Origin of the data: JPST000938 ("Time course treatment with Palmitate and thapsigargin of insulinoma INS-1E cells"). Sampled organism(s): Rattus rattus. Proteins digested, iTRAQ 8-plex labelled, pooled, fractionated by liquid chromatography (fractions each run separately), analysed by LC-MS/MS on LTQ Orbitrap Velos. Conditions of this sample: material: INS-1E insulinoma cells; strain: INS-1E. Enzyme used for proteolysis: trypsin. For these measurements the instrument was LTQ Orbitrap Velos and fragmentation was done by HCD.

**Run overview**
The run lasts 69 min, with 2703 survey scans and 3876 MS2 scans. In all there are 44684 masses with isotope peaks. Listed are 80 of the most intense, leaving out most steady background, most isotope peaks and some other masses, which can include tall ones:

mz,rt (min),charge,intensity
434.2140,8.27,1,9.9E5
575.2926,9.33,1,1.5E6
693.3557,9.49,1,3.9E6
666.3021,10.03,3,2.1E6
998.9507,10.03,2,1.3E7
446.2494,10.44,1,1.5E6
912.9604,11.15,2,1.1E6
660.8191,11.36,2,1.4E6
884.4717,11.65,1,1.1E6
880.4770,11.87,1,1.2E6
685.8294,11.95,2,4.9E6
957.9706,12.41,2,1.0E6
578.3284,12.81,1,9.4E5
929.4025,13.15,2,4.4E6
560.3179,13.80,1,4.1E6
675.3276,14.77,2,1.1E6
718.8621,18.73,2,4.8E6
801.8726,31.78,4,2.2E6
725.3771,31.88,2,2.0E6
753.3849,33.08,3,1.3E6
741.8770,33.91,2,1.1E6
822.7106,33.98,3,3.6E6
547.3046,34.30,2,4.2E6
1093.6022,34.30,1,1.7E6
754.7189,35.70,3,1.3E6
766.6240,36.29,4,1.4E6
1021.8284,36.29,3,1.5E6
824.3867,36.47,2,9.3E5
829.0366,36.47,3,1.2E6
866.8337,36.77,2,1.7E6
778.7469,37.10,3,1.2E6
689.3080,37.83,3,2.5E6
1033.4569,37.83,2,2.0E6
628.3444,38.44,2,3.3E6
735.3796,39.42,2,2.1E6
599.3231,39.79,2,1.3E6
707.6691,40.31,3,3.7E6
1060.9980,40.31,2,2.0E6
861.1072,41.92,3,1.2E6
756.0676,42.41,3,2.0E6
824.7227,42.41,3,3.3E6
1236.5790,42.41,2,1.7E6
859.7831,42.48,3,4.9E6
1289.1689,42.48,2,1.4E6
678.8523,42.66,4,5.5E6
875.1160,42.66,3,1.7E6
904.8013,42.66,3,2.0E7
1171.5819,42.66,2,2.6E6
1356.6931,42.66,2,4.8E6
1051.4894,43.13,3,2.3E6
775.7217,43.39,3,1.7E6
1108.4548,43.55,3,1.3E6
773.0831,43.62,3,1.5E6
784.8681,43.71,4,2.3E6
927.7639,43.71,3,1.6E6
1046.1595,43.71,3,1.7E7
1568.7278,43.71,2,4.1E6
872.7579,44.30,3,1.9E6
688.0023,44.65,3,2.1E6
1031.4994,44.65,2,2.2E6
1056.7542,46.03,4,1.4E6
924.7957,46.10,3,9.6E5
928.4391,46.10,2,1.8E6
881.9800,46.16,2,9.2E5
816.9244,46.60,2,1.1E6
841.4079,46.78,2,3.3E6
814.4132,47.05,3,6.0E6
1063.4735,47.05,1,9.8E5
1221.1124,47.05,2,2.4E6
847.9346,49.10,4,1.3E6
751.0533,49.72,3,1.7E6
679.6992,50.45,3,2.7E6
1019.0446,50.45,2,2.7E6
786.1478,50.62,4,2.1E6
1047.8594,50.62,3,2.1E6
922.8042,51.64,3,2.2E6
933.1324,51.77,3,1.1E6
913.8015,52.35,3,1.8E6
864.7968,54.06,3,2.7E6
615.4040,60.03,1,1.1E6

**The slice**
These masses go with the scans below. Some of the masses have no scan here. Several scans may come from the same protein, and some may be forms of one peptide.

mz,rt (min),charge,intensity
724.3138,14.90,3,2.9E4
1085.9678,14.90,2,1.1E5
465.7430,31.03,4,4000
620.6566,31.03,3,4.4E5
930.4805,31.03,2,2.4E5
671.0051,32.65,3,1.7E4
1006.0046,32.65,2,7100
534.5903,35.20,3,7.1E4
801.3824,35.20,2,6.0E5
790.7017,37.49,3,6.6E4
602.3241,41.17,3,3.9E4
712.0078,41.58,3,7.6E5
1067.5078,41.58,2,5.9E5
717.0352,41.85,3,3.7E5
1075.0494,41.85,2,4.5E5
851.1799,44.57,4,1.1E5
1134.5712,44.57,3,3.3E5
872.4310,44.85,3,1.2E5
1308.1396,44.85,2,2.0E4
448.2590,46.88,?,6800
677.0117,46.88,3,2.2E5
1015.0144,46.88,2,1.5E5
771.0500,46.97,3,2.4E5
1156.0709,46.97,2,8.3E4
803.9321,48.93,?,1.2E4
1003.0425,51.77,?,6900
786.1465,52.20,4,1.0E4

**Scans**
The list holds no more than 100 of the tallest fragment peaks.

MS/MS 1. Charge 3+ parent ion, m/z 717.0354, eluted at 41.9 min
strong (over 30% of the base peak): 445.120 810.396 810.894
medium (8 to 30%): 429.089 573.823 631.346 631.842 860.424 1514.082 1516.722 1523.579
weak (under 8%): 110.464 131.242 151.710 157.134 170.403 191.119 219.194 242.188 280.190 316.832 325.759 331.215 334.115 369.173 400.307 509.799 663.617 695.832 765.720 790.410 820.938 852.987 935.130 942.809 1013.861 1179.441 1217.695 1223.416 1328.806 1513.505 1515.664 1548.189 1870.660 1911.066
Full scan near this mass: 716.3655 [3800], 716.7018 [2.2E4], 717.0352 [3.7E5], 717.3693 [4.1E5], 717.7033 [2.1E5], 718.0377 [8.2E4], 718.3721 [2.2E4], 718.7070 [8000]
Ions assigned:
810.89  b11²⁺ 13C
810.40  b11²⁺
573.82  b7²⁺
631.35  b8²⁺
331.22  b3²⁺
Proposed peptides:
1) [iTRAQ8plex]-SRLEQVEDQDDVIALD, 90%
Protein: SUMO-activating enzyme subunit 2 (Uba2, B1WC32, Rattus norvegicus)

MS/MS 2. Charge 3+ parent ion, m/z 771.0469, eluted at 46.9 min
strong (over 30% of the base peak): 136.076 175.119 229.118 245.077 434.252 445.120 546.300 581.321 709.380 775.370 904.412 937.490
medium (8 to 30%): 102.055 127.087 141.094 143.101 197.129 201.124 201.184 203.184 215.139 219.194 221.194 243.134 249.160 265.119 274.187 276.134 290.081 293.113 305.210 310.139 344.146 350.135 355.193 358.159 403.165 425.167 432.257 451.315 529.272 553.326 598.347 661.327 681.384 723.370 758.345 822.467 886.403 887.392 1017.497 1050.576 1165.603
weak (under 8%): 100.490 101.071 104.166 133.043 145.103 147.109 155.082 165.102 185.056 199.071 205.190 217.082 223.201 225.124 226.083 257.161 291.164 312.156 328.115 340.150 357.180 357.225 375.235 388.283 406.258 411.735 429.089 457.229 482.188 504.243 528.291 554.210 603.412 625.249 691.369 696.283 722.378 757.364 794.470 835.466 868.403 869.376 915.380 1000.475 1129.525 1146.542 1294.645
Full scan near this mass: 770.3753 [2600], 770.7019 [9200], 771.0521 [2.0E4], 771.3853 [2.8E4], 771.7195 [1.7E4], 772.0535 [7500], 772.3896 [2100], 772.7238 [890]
Ions assigned:
434.25  b1
709.38  b3
937.49  b5
904.41  y8
546.30  y5
775.37  y7
581.32  b2
175.12  y1
229.12  int. LD
245.08  int. DE
822.47  b4
887.39  y8-NH3
661.33  y6
1017.50  y9
201.12  int. TV
102.06  E immonium
432.26  y4
886.40  y8-H2O
1165.60  b7
276.13  int. FQ
215.14  int. EI-CO
305.21  intact tag
758.35  y7-NH3
274.19  y2
344.15  int. DLD
243.13  int. EI
553.33  a2
1050.58  b6
681.38  a3
358.16  int. LDE
529.27  y5-NH3
1294.65  b8
457.23  int. LDLD
691.37  b3-H2O
340.15  int. LDE-H2O
1146.54  y10
375.24  y3
217.08  int. DE-CO
357.23  y3-H2O
357.18  int. QLD
504.24  int. FQLD
794.47  a4
101.07  Q immonium
406.26  a1
757.36  y7-H2O
225.12  int. EI-H2O
1000.48  y9-NH3
257.16  y2-NH3
528.29  y5-H2O
Proposed peptides:
1) [iTRAQ8plex]-EFQLDLDEIENDNGTVR, 99%
Protein: Cytoskeleton-associated protein 5 (Ckap5, A0A8I6ALB1, Rattus norvegicus)

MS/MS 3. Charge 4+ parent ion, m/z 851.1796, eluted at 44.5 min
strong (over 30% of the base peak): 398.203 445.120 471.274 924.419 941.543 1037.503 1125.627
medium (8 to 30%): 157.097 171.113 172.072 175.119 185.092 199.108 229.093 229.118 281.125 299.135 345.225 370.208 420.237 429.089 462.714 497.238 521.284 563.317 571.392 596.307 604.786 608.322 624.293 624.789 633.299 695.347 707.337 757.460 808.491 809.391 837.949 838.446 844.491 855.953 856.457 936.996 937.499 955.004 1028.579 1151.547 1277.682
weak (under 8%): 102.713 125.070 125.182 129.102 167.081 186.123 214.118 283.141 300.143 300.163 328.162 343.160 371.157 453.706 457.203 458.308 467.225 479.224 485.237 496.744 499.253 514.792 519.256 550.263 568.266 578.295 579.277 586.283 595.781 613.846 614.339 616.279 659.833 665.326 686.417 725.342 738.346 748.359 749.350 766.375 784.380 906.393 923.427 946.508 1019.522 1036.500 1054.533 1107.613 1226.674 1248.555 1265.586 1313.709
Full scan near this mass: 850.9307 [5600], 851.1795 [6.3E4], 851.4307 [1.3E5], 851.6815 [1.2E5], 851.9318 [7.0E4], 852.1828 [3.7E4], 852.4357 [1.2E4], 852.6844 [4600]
Ions assigned:
1125.63  y11
924.42  b6
941.54  y9
471.27  y9²⁺
1037.50  b7
398.20  int. PSNV
299.14  int. PSN
420.24  b1
571.39  y5
563.32  y11²⁺
185.09  int. PS
157.10  int. GV
596.31  int. PTPSNV
856.46  y17²⁺ 13C
608.32  b3
955.00  y19²⁺
229.09  int. NGG
345.23  y3
844.49  y8
1028.58  y10
1151.55  b8
521.28  b2
199.11  int. PT
695.35  b4
171.11  int. LG
281.13  int. PSN-H2O
172.07  int. NG
855.95  y17²⁺
809.39  b5
175.12  y1
757.46  y7
497.24  int. PTPSN
229.12  int. DI
686.42  y6
1226.67  y12
1313.71  y13
458.31  y4
1265.59  b10
328.16  int. NGGV
1248.56  b10-NH3
343.16  int. NDI
1019.52  y20²⁺
485.24  int. PSNVS
214.12  int. NV
457.20  int. NDIN
613.85  y12²⁺
186.12  int. NV-CO
1107.61  y11-H2O
514.79  y10²⁺
614.34  y12²⁺ 13C
586.28  int. PSNVST
129.10  int. GV-CO
371.16  int. PSAD
167.08  int. PS-H2O
946.51  y19-NH3²⁺
300.14  int. PSN 13C
Proposed peptides:
1) [iTRAQ8plex]-DTSSNDINGGVEPTPSNVSTPSPSADLLGLR, 99%
Protein: AP-2 complex subunit alpha (Ap2a1, A0A8I6A4J2, Rattus norvegicus)

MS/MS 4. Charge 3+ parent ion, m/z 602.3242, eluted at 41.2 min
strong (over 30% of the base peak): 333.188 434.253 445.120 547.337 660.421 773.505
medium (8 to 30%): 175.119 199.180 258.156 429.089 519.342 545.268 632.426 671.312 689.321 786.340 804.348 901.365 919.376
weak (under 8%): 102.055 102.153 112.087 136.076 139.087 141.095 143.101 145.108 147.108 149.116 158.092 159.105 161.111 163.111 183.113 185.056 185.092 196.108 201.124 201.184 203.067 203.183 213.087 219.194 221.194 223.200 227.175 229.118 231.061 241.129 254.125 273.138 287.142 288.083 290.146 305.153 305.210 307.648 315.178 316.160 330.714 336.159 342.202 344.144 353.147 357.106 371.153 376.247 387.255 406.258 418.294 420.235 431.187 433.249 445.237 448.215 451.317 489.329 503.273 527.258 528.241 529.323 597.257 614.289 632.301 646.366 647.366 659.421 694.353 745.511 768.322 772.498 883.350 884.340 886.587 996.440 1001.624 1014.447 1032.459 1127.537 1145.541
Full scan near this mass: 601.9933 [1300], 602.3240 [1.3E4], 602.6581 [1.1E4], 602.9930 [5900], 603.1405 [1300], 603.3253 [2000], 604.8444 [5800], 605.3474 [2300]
Ions assigned:
660.42  b3
547.34  b2
434.25  b1
333.19  y3
773.51  b4
689.32  y7
919.38  y9
545.27  y5
901.37  y9-H2O
804.35  y8
671.31  y7-H2O
175.12  y1
519.34  a2
199.18  int. II-CO
786.34  y8-H2O
632.43  a3
258.16  y2-H2O
1032.46  y10
1014.45  y10-H2O
273.14  y5²⁺
315.18  y3-H2O
448.22  y4
229.12  int. ID
614.29  y6-H2O
632.30  y6
158.09  y1-NH3
305.21  intact tag
528.24  y5-NH3
227.18  int. II
201.12  int. ID-CO
745.51  a4
231.06  int. DD
213.09  int. PD
406.26  a1
527.26  y5-H2O
344.14  int. IDD
886.59  b5
342.20  int. IID
431.19  y4-NH3
102.06  E immonium
288.08  int. DDG
185.09  int. SP
316.16  y3-NH3
1127.54  y11-H2O
371.15  int. PDGT
1001.62  b6
307.65  y6-H2O²⁺
1145.54  y11
336.16  y7-H2O²⁺
112.09  R-NH3 immonium
529.32  b2-H2O
203.07  int. DD-CO
Proposed peptides:
1) [iTRAQ8plex]-EIIIIDDGSPDGTR, 99%
Protein: Dolichol-phosphate mannosyltransferase subunit 1 (rCG_32280, A6JXN6, Rattus norvegicus)

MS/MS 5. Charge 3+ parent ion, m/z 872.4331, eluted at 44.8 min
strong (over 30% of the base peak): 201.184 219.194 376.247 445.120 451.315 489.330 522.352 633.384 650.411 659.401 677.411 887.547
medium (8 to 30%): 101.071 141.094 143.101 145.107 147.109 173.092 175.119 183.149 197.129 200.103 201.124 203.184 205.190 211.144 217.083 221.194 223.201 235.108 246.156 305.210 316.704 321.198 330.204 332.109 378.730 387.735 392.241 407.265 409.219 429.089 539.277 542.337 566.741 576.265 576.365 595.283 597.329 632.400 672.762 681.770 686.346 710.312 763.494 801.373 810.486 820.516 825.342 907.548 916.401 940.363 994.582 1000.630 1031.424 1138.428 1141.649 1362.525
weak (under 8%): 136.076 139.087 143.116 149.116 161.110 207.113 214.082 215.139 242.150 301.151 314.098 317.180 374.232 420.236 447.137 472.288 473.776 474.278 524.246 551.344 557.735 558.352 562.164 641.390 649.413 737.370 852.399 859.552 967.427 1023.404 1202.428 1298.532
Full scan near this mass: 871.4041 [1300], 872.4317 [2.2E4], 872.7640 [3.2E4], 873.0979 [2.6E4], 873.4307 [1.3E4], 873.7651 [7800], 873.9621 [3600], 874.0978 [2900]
Ions assigned:
887.55  b6
677.41  b4
659.40  b4-H2O
376.25  b1
489.33  b2
409.22  y3
175.12  y1
595.28  y5
305.21  intact tag
1000.63  b7
576.37  b3
710.31  y6
1138.43  y10-CH4SO
825.34  y7
101.07  Q immonium
246.16  y2
940.36  y8
558.35  b3-H2O
524.25  y4
136.08  Y immonium
1023.40  y9-CH4SO
859.55  a6
301.15  int. TAQ
649.41  a4
1202.43  y10
Proposed peptides:
1) [iTRAQ8plex]-AISTPIITAQLDM[Oxidation]DDDADYAR, 99%
Protein: DNA-directed RNA polymerase subunit (Polr3a, A0ABK0KWI8, Rattus norvegicus)

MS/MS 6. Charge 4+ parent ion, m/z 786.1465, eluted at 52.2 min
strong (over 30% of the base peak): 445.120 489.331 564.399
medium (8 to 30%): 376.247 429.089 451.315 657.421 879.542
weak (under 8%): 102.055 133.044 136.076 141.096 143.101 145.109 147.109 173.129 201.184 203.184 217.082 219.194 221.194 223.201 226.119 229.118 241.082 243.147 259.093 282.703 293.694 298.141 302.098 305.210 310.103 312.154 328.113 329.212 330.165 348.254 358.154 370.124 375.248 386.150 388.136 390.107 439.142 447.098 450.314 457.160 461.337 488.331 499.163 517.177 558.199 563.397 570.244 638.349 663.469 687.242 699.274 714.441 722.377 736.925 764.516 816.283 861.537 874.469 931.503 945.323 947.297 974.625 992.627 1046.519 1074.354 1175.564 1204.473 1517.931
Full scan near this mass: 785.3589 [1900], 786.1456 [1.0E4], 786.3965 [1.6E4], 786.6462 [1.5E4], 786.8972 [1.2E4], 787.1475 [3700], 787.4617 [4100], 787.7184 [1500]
Ions assigned:
489.33  b2
564.40  y2
451.32  y1
376.25  b1
879.54  y5
657.42  b4
259.09  int. EE
992.63  y6
663.47  y3
558.20  int. PAGC[Carbamidomethyl]GD
764.52  y4
241.08  int. EE-H2O
461.34  a2
874.47  b6
714.44  b5
217.08  int. ES
370.12  int. EEE-H2O
388.14  int. EEE
312.15  int. ESI-H2O
1046.52  b8
861.54  y5-H2O
102.06  E immonium
305.21  intact tag
226.12  int. PAG
330.17  int. ESI
282.70  y2²⁺
517.18  int. EEEE
1175.56  b9
302.10  int. GDE
229.12  int. LD
390.11  int. GC[Carbamidomethyl]GD
133.04  C(cam) immonium
348.25  a1
386.15  int. PAGC[Carbamidomethyl]
Proposed peptides:
1) [iTRAQ8plex]-AIPAGC[Carbamidomethyl]GDEEEEEEESILDTVLK[iTRAQ8plex], 99%
Protein: Complexin-2 (Cplx2, P84087, Rattus norvegicus)

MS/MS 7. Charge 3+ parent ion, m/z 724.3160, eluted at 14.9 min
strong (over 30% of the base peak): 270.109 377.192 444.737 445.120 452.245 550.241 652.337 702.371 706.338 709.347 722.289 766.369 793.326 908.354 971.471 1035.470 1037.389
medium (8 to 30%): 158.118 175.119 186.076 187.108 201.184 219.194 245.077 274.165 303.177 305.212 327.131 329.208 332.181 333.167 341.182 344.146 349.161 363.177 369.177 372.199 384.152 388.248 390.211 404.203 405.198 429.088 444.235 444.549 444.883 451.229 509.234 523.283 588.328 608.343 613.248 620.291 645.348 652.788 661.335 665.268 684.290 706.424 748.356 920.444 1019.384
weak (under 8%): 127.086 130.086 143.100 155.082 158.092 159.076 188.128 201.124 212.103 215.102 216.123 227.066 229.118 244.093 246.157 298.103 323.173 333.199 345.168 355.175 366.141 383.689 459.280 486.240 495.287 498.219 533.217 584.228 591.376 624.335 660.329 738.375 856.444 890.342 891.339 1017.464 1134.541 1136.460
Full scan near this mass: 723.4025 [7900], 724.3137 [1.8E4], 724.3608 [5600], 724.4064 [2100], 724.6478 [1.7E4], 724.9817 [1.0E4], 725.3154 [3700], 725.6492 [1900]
Ions assigned:
766.37  b5
722.29  y7
270.11  int. PGD
550.24  y5
793.33  y8
1035.47  b8
908.35  y9
452.25  b1
652.34  b3
1037.39  y10
971.47  b8-CH4SO
709.35  b4
702.37  b5-CH4SO
327.13  int. GPGD
175.12  y1
523.28  b2
665.27  y6
588.33  b3-CH4SO
390.21  y4
748.36  b5-H2O
1019.38  y10-H2O
303.18  y3
645.35  b4-CH4SO
187.11  int. DV-CO
613.25  int. PGDVED
344.15  int. DVE
369.18  int. PGDV
372.20  y4-H2O
245.08  int. ED
305.21  intact tag
920.44  b7
155.08  int. GP
229.12  int. VE
459.28  b2-CH4SO
495.29  a2
201.12  int. VE-CO
1134.54  b9
158.09  y1-NH3
498.22  int. PGDVE
227.07  int. ED-H2O
856.44  b7-CH4SO
244.09  int. EGG
127.09  int. GP-CO
1136.46  y11
891.34  y9-NH3
738.38  a5
212.10  int. GGP
624.34  a3
890.34  y9-H2O
533.22  y5-NH3
246.16  y2
1017.46  b8-H2O
215.10  int. DV
Proposed peptides:
1) [iTRAQ8plex]-M[Oxidation]AEGGPGDVEDAGDC[Carbamidomethyl]SGAR, 99%
Protein: Armadillo repeat-containing X-linked protein 3 (Armcx3, Q5XID7, Rattus norvegicus)

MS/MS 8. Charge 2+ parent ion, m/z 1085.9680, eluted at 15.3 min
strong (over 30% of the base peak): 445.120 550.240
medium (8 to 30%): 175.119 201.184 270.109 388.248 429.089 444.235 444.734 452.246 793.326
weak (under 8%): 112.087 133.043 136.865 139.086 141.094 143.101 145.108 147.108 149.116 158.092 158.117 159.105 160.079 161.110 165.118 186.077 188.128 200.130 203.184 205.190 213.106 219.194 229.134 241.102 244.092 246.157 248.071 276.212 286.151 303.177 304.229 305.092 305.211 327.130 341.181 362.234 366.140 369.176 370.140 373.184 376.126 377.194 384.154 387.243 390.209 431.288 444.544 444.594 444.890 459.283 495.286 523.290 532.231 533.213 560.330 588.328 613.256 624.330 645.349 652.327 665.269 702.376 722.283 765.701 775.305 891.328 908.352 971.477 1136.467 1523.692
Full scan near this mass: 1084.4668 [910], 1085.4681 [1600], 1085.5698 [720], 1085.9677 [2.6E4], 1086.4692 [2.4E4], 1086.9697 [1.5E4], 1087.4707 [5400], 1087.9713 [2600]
Same neutral mass as scan 7, at another charge and at about the same time. Shared peaks include that scan's y3, y4, y5, y6, y7, y8, y9 and y11.
Ions assigned:
550.24  y5
793.33  y8
175.12  y1
452.25  b1
270.11  int. PGD
459.28  b2-CH4SO
588.33  b3-CH4SO
908.35  y9
158.09  y1-NH3
1136.47  y11
645.35  b4-CH4SO
390.21  y4
305.09  int. C[Carbamidomethyl]SG
305.21  intact tag
533.21  y5-NH3
286.15  y3-NH3
303.18  y3
702.38  b5-CH4SO
722.28  y7
971.48  b8-CH4SO
373.18  y4-NH3
376.13  int. C[Carbamidomethyl]SGA
523.29  b2
133.04  C(cam) immonium
327.13  int. GPGD
112.09  R-NH3 immonium
244.09  int. EGG
495.29  a2
665.27  y6
775.31  y8-H2O
369.18  int. PGDV
532.23  y5-H2O
613.26  int. PGDVED
652.33  b3
229.13  y2-NH3
624.33  a3
246.16  y2
891.33  y9-NH3
Proposed peptides:
1) [iTRAQ8plex]-M[Oxidation]AEGGPGDVEDAGDC[Carbamidomethyl]SGAR, 99%
Protein: Armadillo repeat-containing X-linked protein 3 (Armcx3, Q5XID7, Rattus norvegicus)

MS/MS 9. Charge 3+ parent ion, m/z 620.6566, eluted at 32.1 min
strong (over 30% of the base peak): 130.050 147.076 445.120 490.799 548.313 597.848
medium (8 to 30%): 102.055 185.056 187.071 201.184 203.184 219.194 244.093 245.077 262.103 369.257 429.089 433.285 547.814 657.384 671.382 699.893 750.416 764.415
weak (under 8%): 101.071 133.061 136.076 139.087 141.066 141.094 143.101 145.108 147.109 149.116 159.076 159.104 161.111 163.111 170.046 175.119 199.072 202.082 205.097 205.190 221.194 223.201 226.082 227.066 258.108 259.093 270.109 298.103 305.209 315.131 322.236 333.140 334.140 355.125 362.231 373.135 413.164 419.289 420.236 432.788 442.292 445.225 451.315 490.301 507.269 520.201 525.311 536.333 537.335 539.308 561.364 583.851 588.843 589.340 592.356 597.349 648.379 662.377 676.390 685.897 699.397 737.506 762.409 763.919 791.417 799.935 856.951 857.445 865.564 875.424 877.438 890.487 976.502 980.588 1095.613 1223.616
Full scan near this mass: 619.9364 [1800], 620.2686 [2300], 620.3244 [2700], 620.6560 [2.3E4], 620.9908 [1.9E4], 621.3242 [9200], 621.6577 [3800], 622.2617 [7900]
Ions assigned:
548.31  b4²⁺
147.08  y1
130.05  y1-NH3
490.80  b3²⁺
597.85  b5²⁺
262.10  y2
764.42  b8²⁺
699.89  b7²⁺
245.08  y2-NH3
187.07  int. GE
369.26  b1²⁺
433.29  b2²⁺
671.38  b6²⁺
244.09  y2-H2O
102.06  E immonium
539.31  b4-H2O²⁺
857.45  b10²⁺
737.51  b1
791.42  b9-NH3²⁺
334.14  int. FGE
305.21  intact tag
159.08  int. GE-CO
101.07  Q immonium
258.11  int. GEA
799.94  b9²⁺
205.10  int. FG
865.56  b2
1095.61  b4
333.14  y3
373.14  int. GEAD
315.13  y3-H2O
589.34  b5-NH3²⁺
588.84  b5-H2O²⁺
662.38  b6-H2O²⁺
980.59  b3
Proposed peptides:
1) [iTRAQ8plex]-K[iTRAQ8plex]QN[Deamidated]DVFGEADQ, 99%
Protein: Rab GDP dissociation inhibitor alpha (Gdi1, P50398, Rattus norvegicus)

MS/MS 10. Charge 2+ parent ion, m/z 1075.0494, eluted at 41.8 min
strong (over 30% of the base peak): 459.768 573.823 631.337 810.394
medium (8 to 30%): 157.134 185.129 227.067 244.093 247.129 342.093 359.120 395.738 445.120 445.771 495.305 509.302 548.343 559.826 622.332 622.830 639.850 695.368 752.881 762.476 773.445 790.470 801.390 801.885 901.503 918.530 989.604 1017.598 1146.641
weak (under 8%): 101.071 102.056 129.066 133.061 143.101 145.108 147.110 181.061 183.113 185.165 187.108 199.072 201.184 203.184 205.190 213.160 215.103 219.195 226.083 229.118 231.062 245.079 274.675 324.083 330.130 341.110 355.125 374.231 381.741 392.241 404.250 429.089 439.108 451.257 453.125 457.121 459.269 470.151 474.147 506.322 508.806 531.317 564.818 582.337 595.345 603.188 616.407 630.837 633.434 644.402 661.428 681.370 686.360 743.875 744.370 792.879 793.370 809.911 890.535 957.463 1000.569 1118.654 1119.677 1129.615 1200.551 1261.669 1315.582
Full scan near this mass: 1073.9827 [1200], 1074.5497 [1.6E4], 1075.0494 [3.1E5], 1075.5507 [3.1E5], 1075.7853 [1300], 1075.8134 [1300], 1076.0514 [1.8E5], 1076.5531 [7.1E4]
Ions assigned:
631.34  b8²⁺
810.39  b11²⁺
752.88  b10²⁺
157.13  int. IA-CO
790.47  b4
918.53  b5
989.60  a6
695.37  b9²⁺
801.89  b11-NH3²⁺
244.09  int. DQ
185.13  int. IA
359.12  int. DQD
227.07  int. ED-H2O
801.39  b11-H2O²⁺
247.13  y2
901.50  b5-NH3
1017.60  b6
622.83  b8-NH3²⁺
622.33  b8-H2O²⁺
548.34  b2
773.45  b4-NH3
1146.64  b7
762.48  a4
644.40  b3-NH3
744.37  b10-NH3²⁺
531.32  b2-NH3
1261.67  b8
890.54  a5
1118.65  a7
743.88  b10-H2O²⁺
474.15  int. DQDD
392.24  b1
101.07  Q immonium
1000.57  b6-NH3
633.43  a3
330.13  int. DDV
187.11  int. DV-CO
661.43  b3
229.12  y2-H2O
185.17  int. VI-CO
213.16  int. VI
102.06  E immonium
245.08  int. ED
686.36  b9-H2O²⁺
215.10  int. DV
1119.68  a7 13C
1129.62  b7-NH3
231.06  int. DD
Proposed peptides:
1) [iTRAQ8plex]-SRLEQVEDQDDVIALD, 99%
Protein: SUMO-activating enzyme subunit 2 (Uba2, B1WC32, Rattus norvegicus)

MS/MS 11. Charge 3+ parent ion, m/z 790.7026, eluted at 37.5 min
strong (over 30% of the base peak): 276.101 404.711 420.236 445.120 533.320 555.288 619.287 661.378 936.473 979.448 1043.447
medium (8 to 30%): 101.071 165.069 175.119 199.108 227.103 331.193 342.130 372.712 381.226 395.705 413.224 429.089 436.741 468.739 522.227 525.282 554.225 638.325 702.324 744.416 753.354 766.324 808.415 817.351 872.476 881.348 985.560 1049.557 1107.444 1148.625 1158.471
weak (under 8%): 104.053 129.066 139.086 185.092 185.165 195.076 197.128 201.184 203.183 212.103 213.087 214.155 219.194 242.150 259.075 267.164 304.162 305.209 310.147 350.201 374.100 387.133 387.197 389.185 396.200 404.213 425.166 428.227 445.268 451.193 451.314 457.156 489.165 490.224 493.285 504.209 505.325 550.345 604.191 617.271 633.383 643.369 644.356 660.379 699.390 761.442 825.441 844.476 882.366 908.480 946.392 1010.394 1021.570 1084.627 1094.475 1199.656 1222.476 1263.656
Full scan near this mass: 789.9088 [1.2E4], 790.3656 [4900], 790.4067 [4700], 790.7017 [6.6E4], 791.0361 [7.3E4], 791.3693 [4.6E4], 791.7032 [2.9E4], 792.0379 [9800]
Ions assigned:
661.38  b3
420.24  b1
936.47  b5
533.32  b2
808.42  b4
342.13  int. DPE
554.23  y9²⁺
872.48  b5-CH4SO
1049.56  b6
1107.44  y9
175.12  y1
766.32  y6
744.42  b4-CH4SO
101.07  Q immonium
881.35  y7
1148.63  b7
985.56  b6-CH4SO
633.38  a3
457.16  int. DPED
505.33  a2
304.16  y2
389.19  int. LQM[Oxidation]
908.48  a5
1199.66  b8-CH4SO
882.37  y7 13C
1263.66  b8
1222.48  y10
1010.39  y8
305.21  intact tag
643.37  b3-H2O
1021.57  a6
104.05  M immonium
1084.63  b7-CH4SO
617.27  y5-H2O
644.36  b3-NH3
Proposed peptides:
1) [iTRAQ8plex]-DLQM[Oxidation]QLVDPEDMPAM[Dioxidation]ER, 75%
2) [iTRAQ8plex]-DLQM[Oxidation]QLVDPEDM[Dioxidation]PAMER, 15%
The site of the modification is ambiguous.
Protein: Myomegalin (Pde4dip, Q9WUJ3, Rattus norvegicus)

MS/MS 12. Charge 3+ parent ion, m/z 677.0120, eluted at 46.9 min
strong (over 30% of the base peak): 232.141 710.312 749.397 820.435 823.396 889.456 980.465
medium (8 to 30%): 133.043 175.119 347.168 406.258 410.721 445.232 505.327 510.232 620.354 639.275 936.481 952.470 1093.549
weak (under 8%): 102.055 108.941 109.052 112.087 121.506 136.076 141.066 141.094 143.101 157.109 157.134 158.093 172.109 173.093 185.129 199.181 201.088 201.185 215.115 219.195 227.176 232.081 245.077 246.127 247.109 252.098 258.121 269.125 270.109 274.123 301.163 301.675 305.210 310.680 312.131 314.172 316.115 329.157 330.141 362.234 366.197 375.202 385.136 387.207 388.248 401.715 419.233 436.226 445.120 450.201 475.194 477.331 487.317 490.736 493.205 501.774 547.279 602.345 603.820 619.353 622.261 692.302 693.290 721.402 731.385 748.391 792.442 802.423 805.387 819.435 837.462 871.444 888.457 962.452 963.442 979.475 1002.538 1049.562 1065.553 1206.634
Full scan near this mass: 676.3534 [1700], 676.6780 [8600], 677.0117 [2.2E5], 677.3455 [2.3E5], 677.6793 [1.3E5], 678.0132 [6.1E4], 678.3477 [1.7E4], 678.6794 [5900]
Ions assigned:
232.14  y2
710.31  y6
980.47  b6
820.44  b5
749.40  b4
823.40  y7
620.35  b3
510.23  y4
347.17  y3
133.04  C(cam) immonium
1093.55  b7
639.28  y5
505.33  b2
936.48  y8
406.26  b1
175.12  y1
952.47  a6
330.14  y3-NH3
199.18  int. LL-CO
245.08  int. DE
158.09  y1-NH3
227.18  int. LL
1206.63  b8
493.21  y4-NH3
329.16  y3-H2O
215.12  y2-NH3
185.13  int. LA
136.08  Y immonium
246.13  int. C[Carbamidomethyl]L-CO
102.06  E immonium
487.32  b2-H2O
1049.56  y9
201.09  int. EA
1065.55  a7
314.17  int. LAE
157.13  int. LA-CO
692.30  y6-H2O
792.44  a5
721.40  a4
274.12  int. C[Carbamidomethyl]L
173.09  int. EA-CO
305.21  intact tag
802.42  b5-H2O
805.39  y7-H2O
962.45  b6-H2O
247.11  y4-NH3²⁺
387.21  int. C[Carbamidomethyl]LL
731.39  b4-H2O
602.35  b3-H2O
316.12  int. DEA
477.33  a2
693.29  y6-NH3
112.09  R-NH3 immonium
157.11  y1-H2O
Proposed peptides:
1) [iTRAQ8plex]-TVDEAC[Carbamidomethyl]LLLAEYN[Deamidated]GR, 99%
Protein: Regulation of nuclear pre-mRNA domain-containing protein (Rprd1b, B5DEK0, Rattus norvegicus)

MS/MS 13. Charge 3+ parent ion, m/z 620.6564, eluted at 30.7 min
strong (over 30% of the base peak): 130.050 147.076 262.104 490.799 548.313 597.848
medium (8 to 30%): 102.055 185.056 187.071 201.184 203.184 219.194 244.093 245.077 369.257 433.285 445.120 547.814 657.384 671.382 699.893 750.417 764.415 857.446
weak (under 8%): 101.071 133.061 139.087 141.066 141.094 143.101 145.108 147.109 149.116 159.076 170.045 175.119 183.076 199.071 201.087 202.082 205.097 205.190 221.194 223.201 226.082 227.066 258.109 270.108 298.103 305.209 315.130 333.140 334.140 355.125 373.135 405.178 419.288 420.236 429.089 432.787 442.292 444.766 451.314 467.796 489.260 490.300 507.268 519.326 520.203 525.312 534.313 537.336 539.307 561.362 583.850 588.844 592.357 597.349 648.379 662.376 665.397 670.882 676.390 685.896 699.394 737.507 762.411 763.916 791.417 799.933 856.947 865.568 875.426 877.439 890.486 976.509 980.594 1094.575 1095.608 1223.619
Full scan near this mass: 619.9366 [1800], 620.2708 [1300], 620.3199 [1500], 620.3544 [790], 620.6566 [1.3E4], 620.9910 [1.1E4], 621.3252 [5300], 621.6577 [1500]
The same precursor as scan 9. The peaks in common include scan 9's b6²⁺, b7²⁺, b8²⁺, b9²⁺, b10²⁺, y1, y2 and y3.
Ions assigned:
548.31  b4²⁺
147.08  y1
130.05  y1-NH3
490.80  b3²⁺
597.85  b5²⁺
262.10  y2
764.42  b8²⁺
699.89  b7²⁺
433.29  b2²⁺
671.38  b6²⁺
245.08  y2-NH3
369.26  b1²⁺
187.07  int. GE
244.09  y2-H2O
857.45  b10²⁺
102.06  E immonium
737.51  b1
539.31  b4-H2O²⁺
791.42  b9-NH3²⁺
334.14  int. FGE
159.08  int. GE-CO
799.93  b9²⁺
258.11  int. GEA
305.21  intact tag
205.10  int. FG
333.14  y3
101.07  Q immonium
373.14  int. GEAD
865.57  b2
1095.61  b4
315.13  y3-H2O
405.18  int. FGEA
588.84  b5-H2O²⁺
980.59  b3
662.38  b6-H2O²⁺
183.08  int. EA-H2O
201.09  int. EA
Proposed peptides:
1) [iTRAQ8plex]-K[iTRAQ8plex]QN[Deamidated]DVFGEADQ, 99%
Protein: Rab GDP dissociation inhibitor alpha (Gdi1, P50398, Rattus norvegicus)

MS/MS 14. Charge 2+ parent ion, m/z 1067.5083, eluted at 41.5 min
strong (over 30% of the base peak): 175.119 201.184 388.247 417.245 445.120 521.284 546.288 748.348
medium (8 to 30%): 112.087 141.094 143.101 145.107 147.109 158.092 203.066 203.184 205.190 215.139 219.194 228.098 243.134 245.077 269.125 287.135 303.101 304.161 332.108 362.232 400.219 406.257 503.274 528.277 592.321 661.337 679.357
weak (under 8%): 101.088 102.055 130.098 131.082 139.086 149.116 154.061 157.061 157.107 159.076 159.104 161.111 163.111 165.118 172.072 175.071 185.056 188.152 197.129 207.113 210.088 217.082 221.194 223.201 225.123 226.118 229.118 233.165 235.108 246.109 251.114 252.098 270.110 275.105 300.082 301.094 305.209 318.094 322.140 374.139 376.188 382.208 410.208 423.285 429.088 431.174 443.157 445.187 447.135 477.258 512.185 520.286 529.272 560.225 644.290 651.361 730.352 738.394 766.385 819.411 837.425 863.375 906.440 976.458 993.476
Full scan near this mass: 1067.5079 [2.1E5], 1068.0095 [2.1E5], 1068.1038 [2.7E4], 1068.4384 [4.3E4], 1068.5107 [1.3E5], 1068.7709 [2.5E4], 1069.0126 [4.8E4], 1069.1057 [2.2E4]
Ions assigned:
521.28  b2
175.12  y1
546.29  y4
748.35  y6
417.25  y3
332.11  int. SDE
503.27  b2-H2O
158.09  y1-NH3
406.26  b1
592.32  b3
287.14  y2-NH3
528.28  y4-H2O
215.14  int. EL-CO
203.07  int. DS
304.16  y2
243.13  int. EL
245.08  int. DE
228.10  int. ASS-H2O
679.36  b4
400.22  y3-NH3
112.09  R-NH3 immonium
766.39  b5
207.11  int. SF-CO
863.38  y7
447.14  int. DSDE
102.06  E immonium
993.48  b8-H2O
157.06  int. SS-H2O
235.11  int. SF
159.08  int. AS
185.06  int. DS-H2O
300.08  int. DSD-H2O
819.41  b6-H2O
318.09  int. DSD
837.43  b6
651.36  a4
305.21  intact tag
175.07  int. SS
976.46  y8
217.08  int. DE-CO
225.12  int. EL-H2O
445.19  int. SDEL
529.27  y4-H2O 13C
229.12  int. LD
906.44  b7-H2O
322.14  int. SSF
246.11  int. ASS
738.39  a5
644.29  y5-NH3
431.17  int. LDSD
131.08  int. AS-CO
376.19  int. FLD
157.11  y1-H2O
Proposed peptides:
1) [iTRAQ8plex]-TDASSASSFLDSDELER, 99%
Protein: RNA-binding protein 39 (Rbm39, Q5BJP4, Rattus norvegicus)

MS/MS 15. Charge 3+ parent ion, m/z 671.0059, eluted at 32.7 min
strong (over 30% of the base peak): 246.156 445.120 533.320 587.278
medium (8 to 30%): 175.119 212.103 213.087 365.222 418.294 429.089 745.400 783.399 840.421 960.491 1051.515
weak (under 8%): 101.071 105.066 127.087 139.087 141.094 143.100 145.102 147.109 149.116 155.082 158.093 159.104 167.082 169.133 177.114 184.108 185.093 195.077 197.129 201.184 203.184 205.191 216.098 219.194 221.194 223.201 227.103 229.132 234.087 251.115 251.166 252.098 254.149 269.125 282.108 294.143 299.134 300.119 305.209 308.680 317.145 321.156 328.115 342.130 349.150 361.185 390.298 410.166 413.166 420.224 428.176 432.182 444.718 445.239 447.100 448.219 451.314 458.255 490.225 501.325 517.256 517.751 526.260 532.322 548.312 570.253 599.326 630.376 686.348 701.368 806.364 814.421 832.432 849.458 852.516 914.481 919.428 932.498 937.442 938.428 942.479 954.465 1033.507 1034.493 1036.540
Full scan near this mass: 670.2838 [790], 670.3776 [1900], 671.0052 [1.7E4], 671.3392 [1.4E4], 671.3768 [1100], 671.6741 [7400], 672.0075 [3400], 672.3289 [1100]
Ions assigned:
533.32  b2
587.28  y5
246.16  y2
418.29  b1
840.42  y8
783.40  y7
745.40  b4
1051.52  y10
960.49  b6
213.09  int. DP
175.12  y1
212.10  int. PN
1034.49  y10-NH3
954.47  y9
294.14  y5²⁺
269.13  int. PNG
169.13  int. PV-CO
361.19  y3
942.48  b6-H2O
282.11  int. PDS-H2O
832.43  b5
814.42  b5-H2O
570.25  y5-NH3
101.07  Q immonium
342.13  int. PED
305.21  intact tag
686.35  y6
184.11  int. PN-CO
155.08  int. GP
300.12  int. PDS
932.50  a6
390.30  a1
526.26  y10²⁺
328.12  int. DPD
428.18  int. PDSQ
937.44  y9-NH3
216.10  int. SQ
490.23  y4
185.09  int. DP-CO
227.10  int. PE
413.17  int. PEDA
517.75  y10-NH3²⁺
127.09  int. GP-CO
517.26  y10-H2O²⁺
630.38  b3
158.09  y1-NH3
1033.51  y10-H2O
254.15  int. GPV
197.13  int. PV
229.13  y2-NH3
Proposed peptides:
1) [iTRAQ8plex]-LDPDSQPNGPVPEDAR, 99%
Protein: Protein FAM246A-like (LOC120095536, A0A8I6AW96, Rattus norvegicus)

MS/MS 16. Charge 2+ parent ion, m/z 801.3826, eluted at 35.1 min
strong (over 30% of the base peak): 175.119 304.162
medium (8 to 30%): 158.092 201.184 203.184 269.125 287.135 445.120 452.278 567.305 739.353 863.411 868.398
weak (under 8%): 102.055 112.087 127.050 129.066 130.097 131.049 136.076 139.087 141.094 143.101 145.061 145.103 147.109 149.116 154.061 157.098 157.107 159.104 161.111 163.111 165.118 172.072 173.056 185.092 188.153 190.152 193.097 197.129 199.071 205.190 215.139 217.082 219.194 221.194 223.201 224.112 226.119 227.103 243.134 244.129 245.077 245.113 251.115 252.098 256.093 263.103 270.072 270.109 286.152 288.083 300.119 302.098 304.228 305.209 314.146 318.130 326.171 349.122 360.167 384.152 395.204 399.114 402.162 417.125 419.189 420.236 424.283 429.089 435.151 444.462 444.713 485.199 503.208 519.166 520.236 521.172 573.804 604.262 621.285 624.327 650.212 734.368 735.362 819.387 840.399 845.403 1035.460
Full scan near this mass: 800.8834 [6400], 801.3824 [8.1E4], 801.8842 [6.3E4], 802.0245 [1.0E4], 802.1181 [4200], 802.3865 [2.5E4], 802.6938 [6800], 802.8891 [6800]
Ions assigned:
304.16  y2
175.12  y1
567.31  b2
287.14  y2-NH3
739.35  b4
158.09  y1-NH3
452.28  b1
863.41  y7
868.40  b5
245.08  int. DE
286.15  y2-H2O
1035.46  y9
424.28  a1
217.08  int. TD
734.37  y6
288.08  int. DGD
302.10  int. GDE
621.29  y5
112.09  R-NH3 immonium
102.06  E immonium
402.16  y3-NH3
173.06  int. DG
419.19  y3
215.14  int. LT
305.21  intact tag
417.13  int. DGDE
735.36  y6 13C
845.40  y7-H2O
503.21  y4-NH3
520.24  y4
840.40  a5
157.11  y1-H2O
300.12  int. TTD-H2O
318.13  int. TTD
197.13  int. LT-H2O
624.33  b3
243.13  int. EL
604.26  y5-NH3
199.07  int. TD-H2O
145.06  int. DG-CO
Proposed peptides:
1) [iTRAQ8plex]-FDGDELTTDER, 99%
Protein: Zinc finger ZZ-type and EF-hand domain containing 1 (Zzef1, D3ZG78, Rattus norvegicus)

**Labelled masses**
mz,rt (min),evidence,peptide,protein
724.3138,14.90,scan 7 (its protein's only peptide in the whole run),[iTRAQ8plex]-M[Oxidation]AEGGPGDVEDAGDC[Carbamidomethyl]SGAR,Armcx3 (rests on one peptide)
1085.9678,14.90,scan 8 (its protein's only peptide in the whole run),[iTRAQ8plex]-M[Oxidation]AEGGPGDVEDAGDC[Carbamidomethyl]SGAR,Armcx3 (rests on one peptide)
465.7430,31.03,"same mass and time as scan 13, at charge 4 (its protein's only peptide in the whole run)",[iTRAQ8plex]-K[iTRAQ8plex]QN[Deamidated]DVFGEADQ,Gdi1 (rests on one peptide)
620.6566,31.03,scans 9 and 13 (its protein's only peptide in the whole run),[iTRAQ8plex]-K[iTRAQ8plex]QN[Deamidated]DVFGEADQ,Gdi1 (rests on one peptide)
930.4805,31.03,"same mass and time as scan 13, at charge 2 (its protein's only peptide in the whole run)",[iTRAQ8plex]-K[iTRAQ8plex]QN[Deamidated]DVFGEADQ,Gdi1 (rests on one peptide)
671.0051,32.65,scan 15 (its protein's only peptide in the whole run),[iTRAQ8plex]-LDPDSQPNGPVPEDAR,Protein FAM246A-like (A0A8I6AW96) (rests on one peptide)
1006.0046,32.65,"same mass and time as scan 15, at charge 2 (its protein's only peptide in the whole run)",[iTRAQ8plex]-LDPDSQPNGPVPEDAR,Protein FAM246A-like (A0A8I6AW96) (rests on one peptide)
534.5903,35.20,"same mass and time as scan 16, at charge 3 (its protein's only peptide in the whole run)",[iTRAQ8plex]-FDGDELTTDER,Zzef1 (rests on one peptide)
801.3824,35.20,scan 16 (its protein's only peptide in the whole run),[iTRAQ8plex]-FDGDELTTDER,Zzef1 (rests on one peptide)
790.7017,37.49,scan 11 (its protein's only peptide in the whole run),[iTRAQ8plex]-DLQM[Oxidation]QLVDPEDMPAM[Dioxidation]ER (site uncertain),Pde4dip (rests on one peptide)
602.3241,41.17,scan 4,[iTRAQ8plex]-EIIIIDDGSPDGTR,Dolichol-phosphate mannosyltransferase subunit 1 (A6JXN6)
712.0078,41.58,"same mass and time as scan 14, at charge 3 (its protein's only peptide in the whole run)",[iTRAQ8plex]-TDASSASSFLDSDELER,Rbm39 (rests on one peptide)
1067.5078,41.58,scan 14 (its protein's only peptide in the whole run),[iTRAQ8plex]-TDASSASSFLDSDELER,Rbm39 (rests on one peptide)
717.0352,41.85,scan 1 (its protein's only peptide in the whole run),[iTRAQ8plex]-SRLEQVEDQDDVIALD,Uba2 (rests on one peptide)
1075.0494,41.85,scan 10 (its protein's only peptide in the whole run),[iTRAQ8plex]-SRLEQVEDQDDVIALD,Uba2 (rests on one peptide)
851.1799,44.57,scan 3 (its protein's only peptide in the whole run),[iTRAQ8plex]-DTSSNDINGGVEPTPSNVSTPSPSADLLGLR,Ap2a1 (rests on one peptide)
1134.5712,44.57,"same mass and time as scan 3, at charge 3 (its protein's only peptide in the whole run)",[iTRAQ8plex]-DTSSNDINGGVEPTPSNVSTPSPSADLLGLR,Ap2a1 (rests on one peptide)
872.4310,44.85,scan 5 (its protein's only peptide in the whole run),[iTRAQ8plex]-AISTPIITAQLDM[Oxidation]DDDADYAR,Polr3a (rests on one peptide)
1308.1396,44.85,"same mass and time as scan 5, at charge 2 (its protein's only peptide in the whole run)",[iTRAQ8plex]-AISTPIITAQLDM[Oxidation]DDDADYAR,Polr3a (rests on one peptide)
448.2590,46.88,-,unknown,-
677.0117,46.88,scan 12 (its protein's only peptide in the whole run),[iTRAQ8plex]-TVDEAC[Carbamidomethyl]LLLAEYN[Deamidated]GR,Rprd1b (rests on one peptide)
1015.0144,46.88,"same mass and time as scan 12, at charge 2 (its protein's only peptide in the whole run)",[iTRAQ8plex]-TVDEAC[Carbamidomethyl]LLLAEYN[Deamidated]GR,Rprd1b (rests on one peptide)
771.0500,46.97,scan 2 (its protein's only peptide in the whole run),[iTRAQ8plex]-EFQLDLDEIENDNGTVR,Ckap5 (rests on one peptide)
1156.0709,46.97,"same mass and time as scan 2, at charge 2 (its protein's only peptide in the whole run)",[iTRAQ8plex]-EFQLDLDEIENDNGTVR,Ckap5 (rests on one peptide)
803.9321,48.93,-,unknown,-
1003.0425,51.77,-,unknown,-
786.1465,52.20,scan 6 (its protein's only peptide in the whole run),[iTRAQ8plex]-AIPAGC[Carbamidomethyl]GDEEEEEEESILDTVLK[iTRAQ8plex],Cplx2 (rests on one peptide)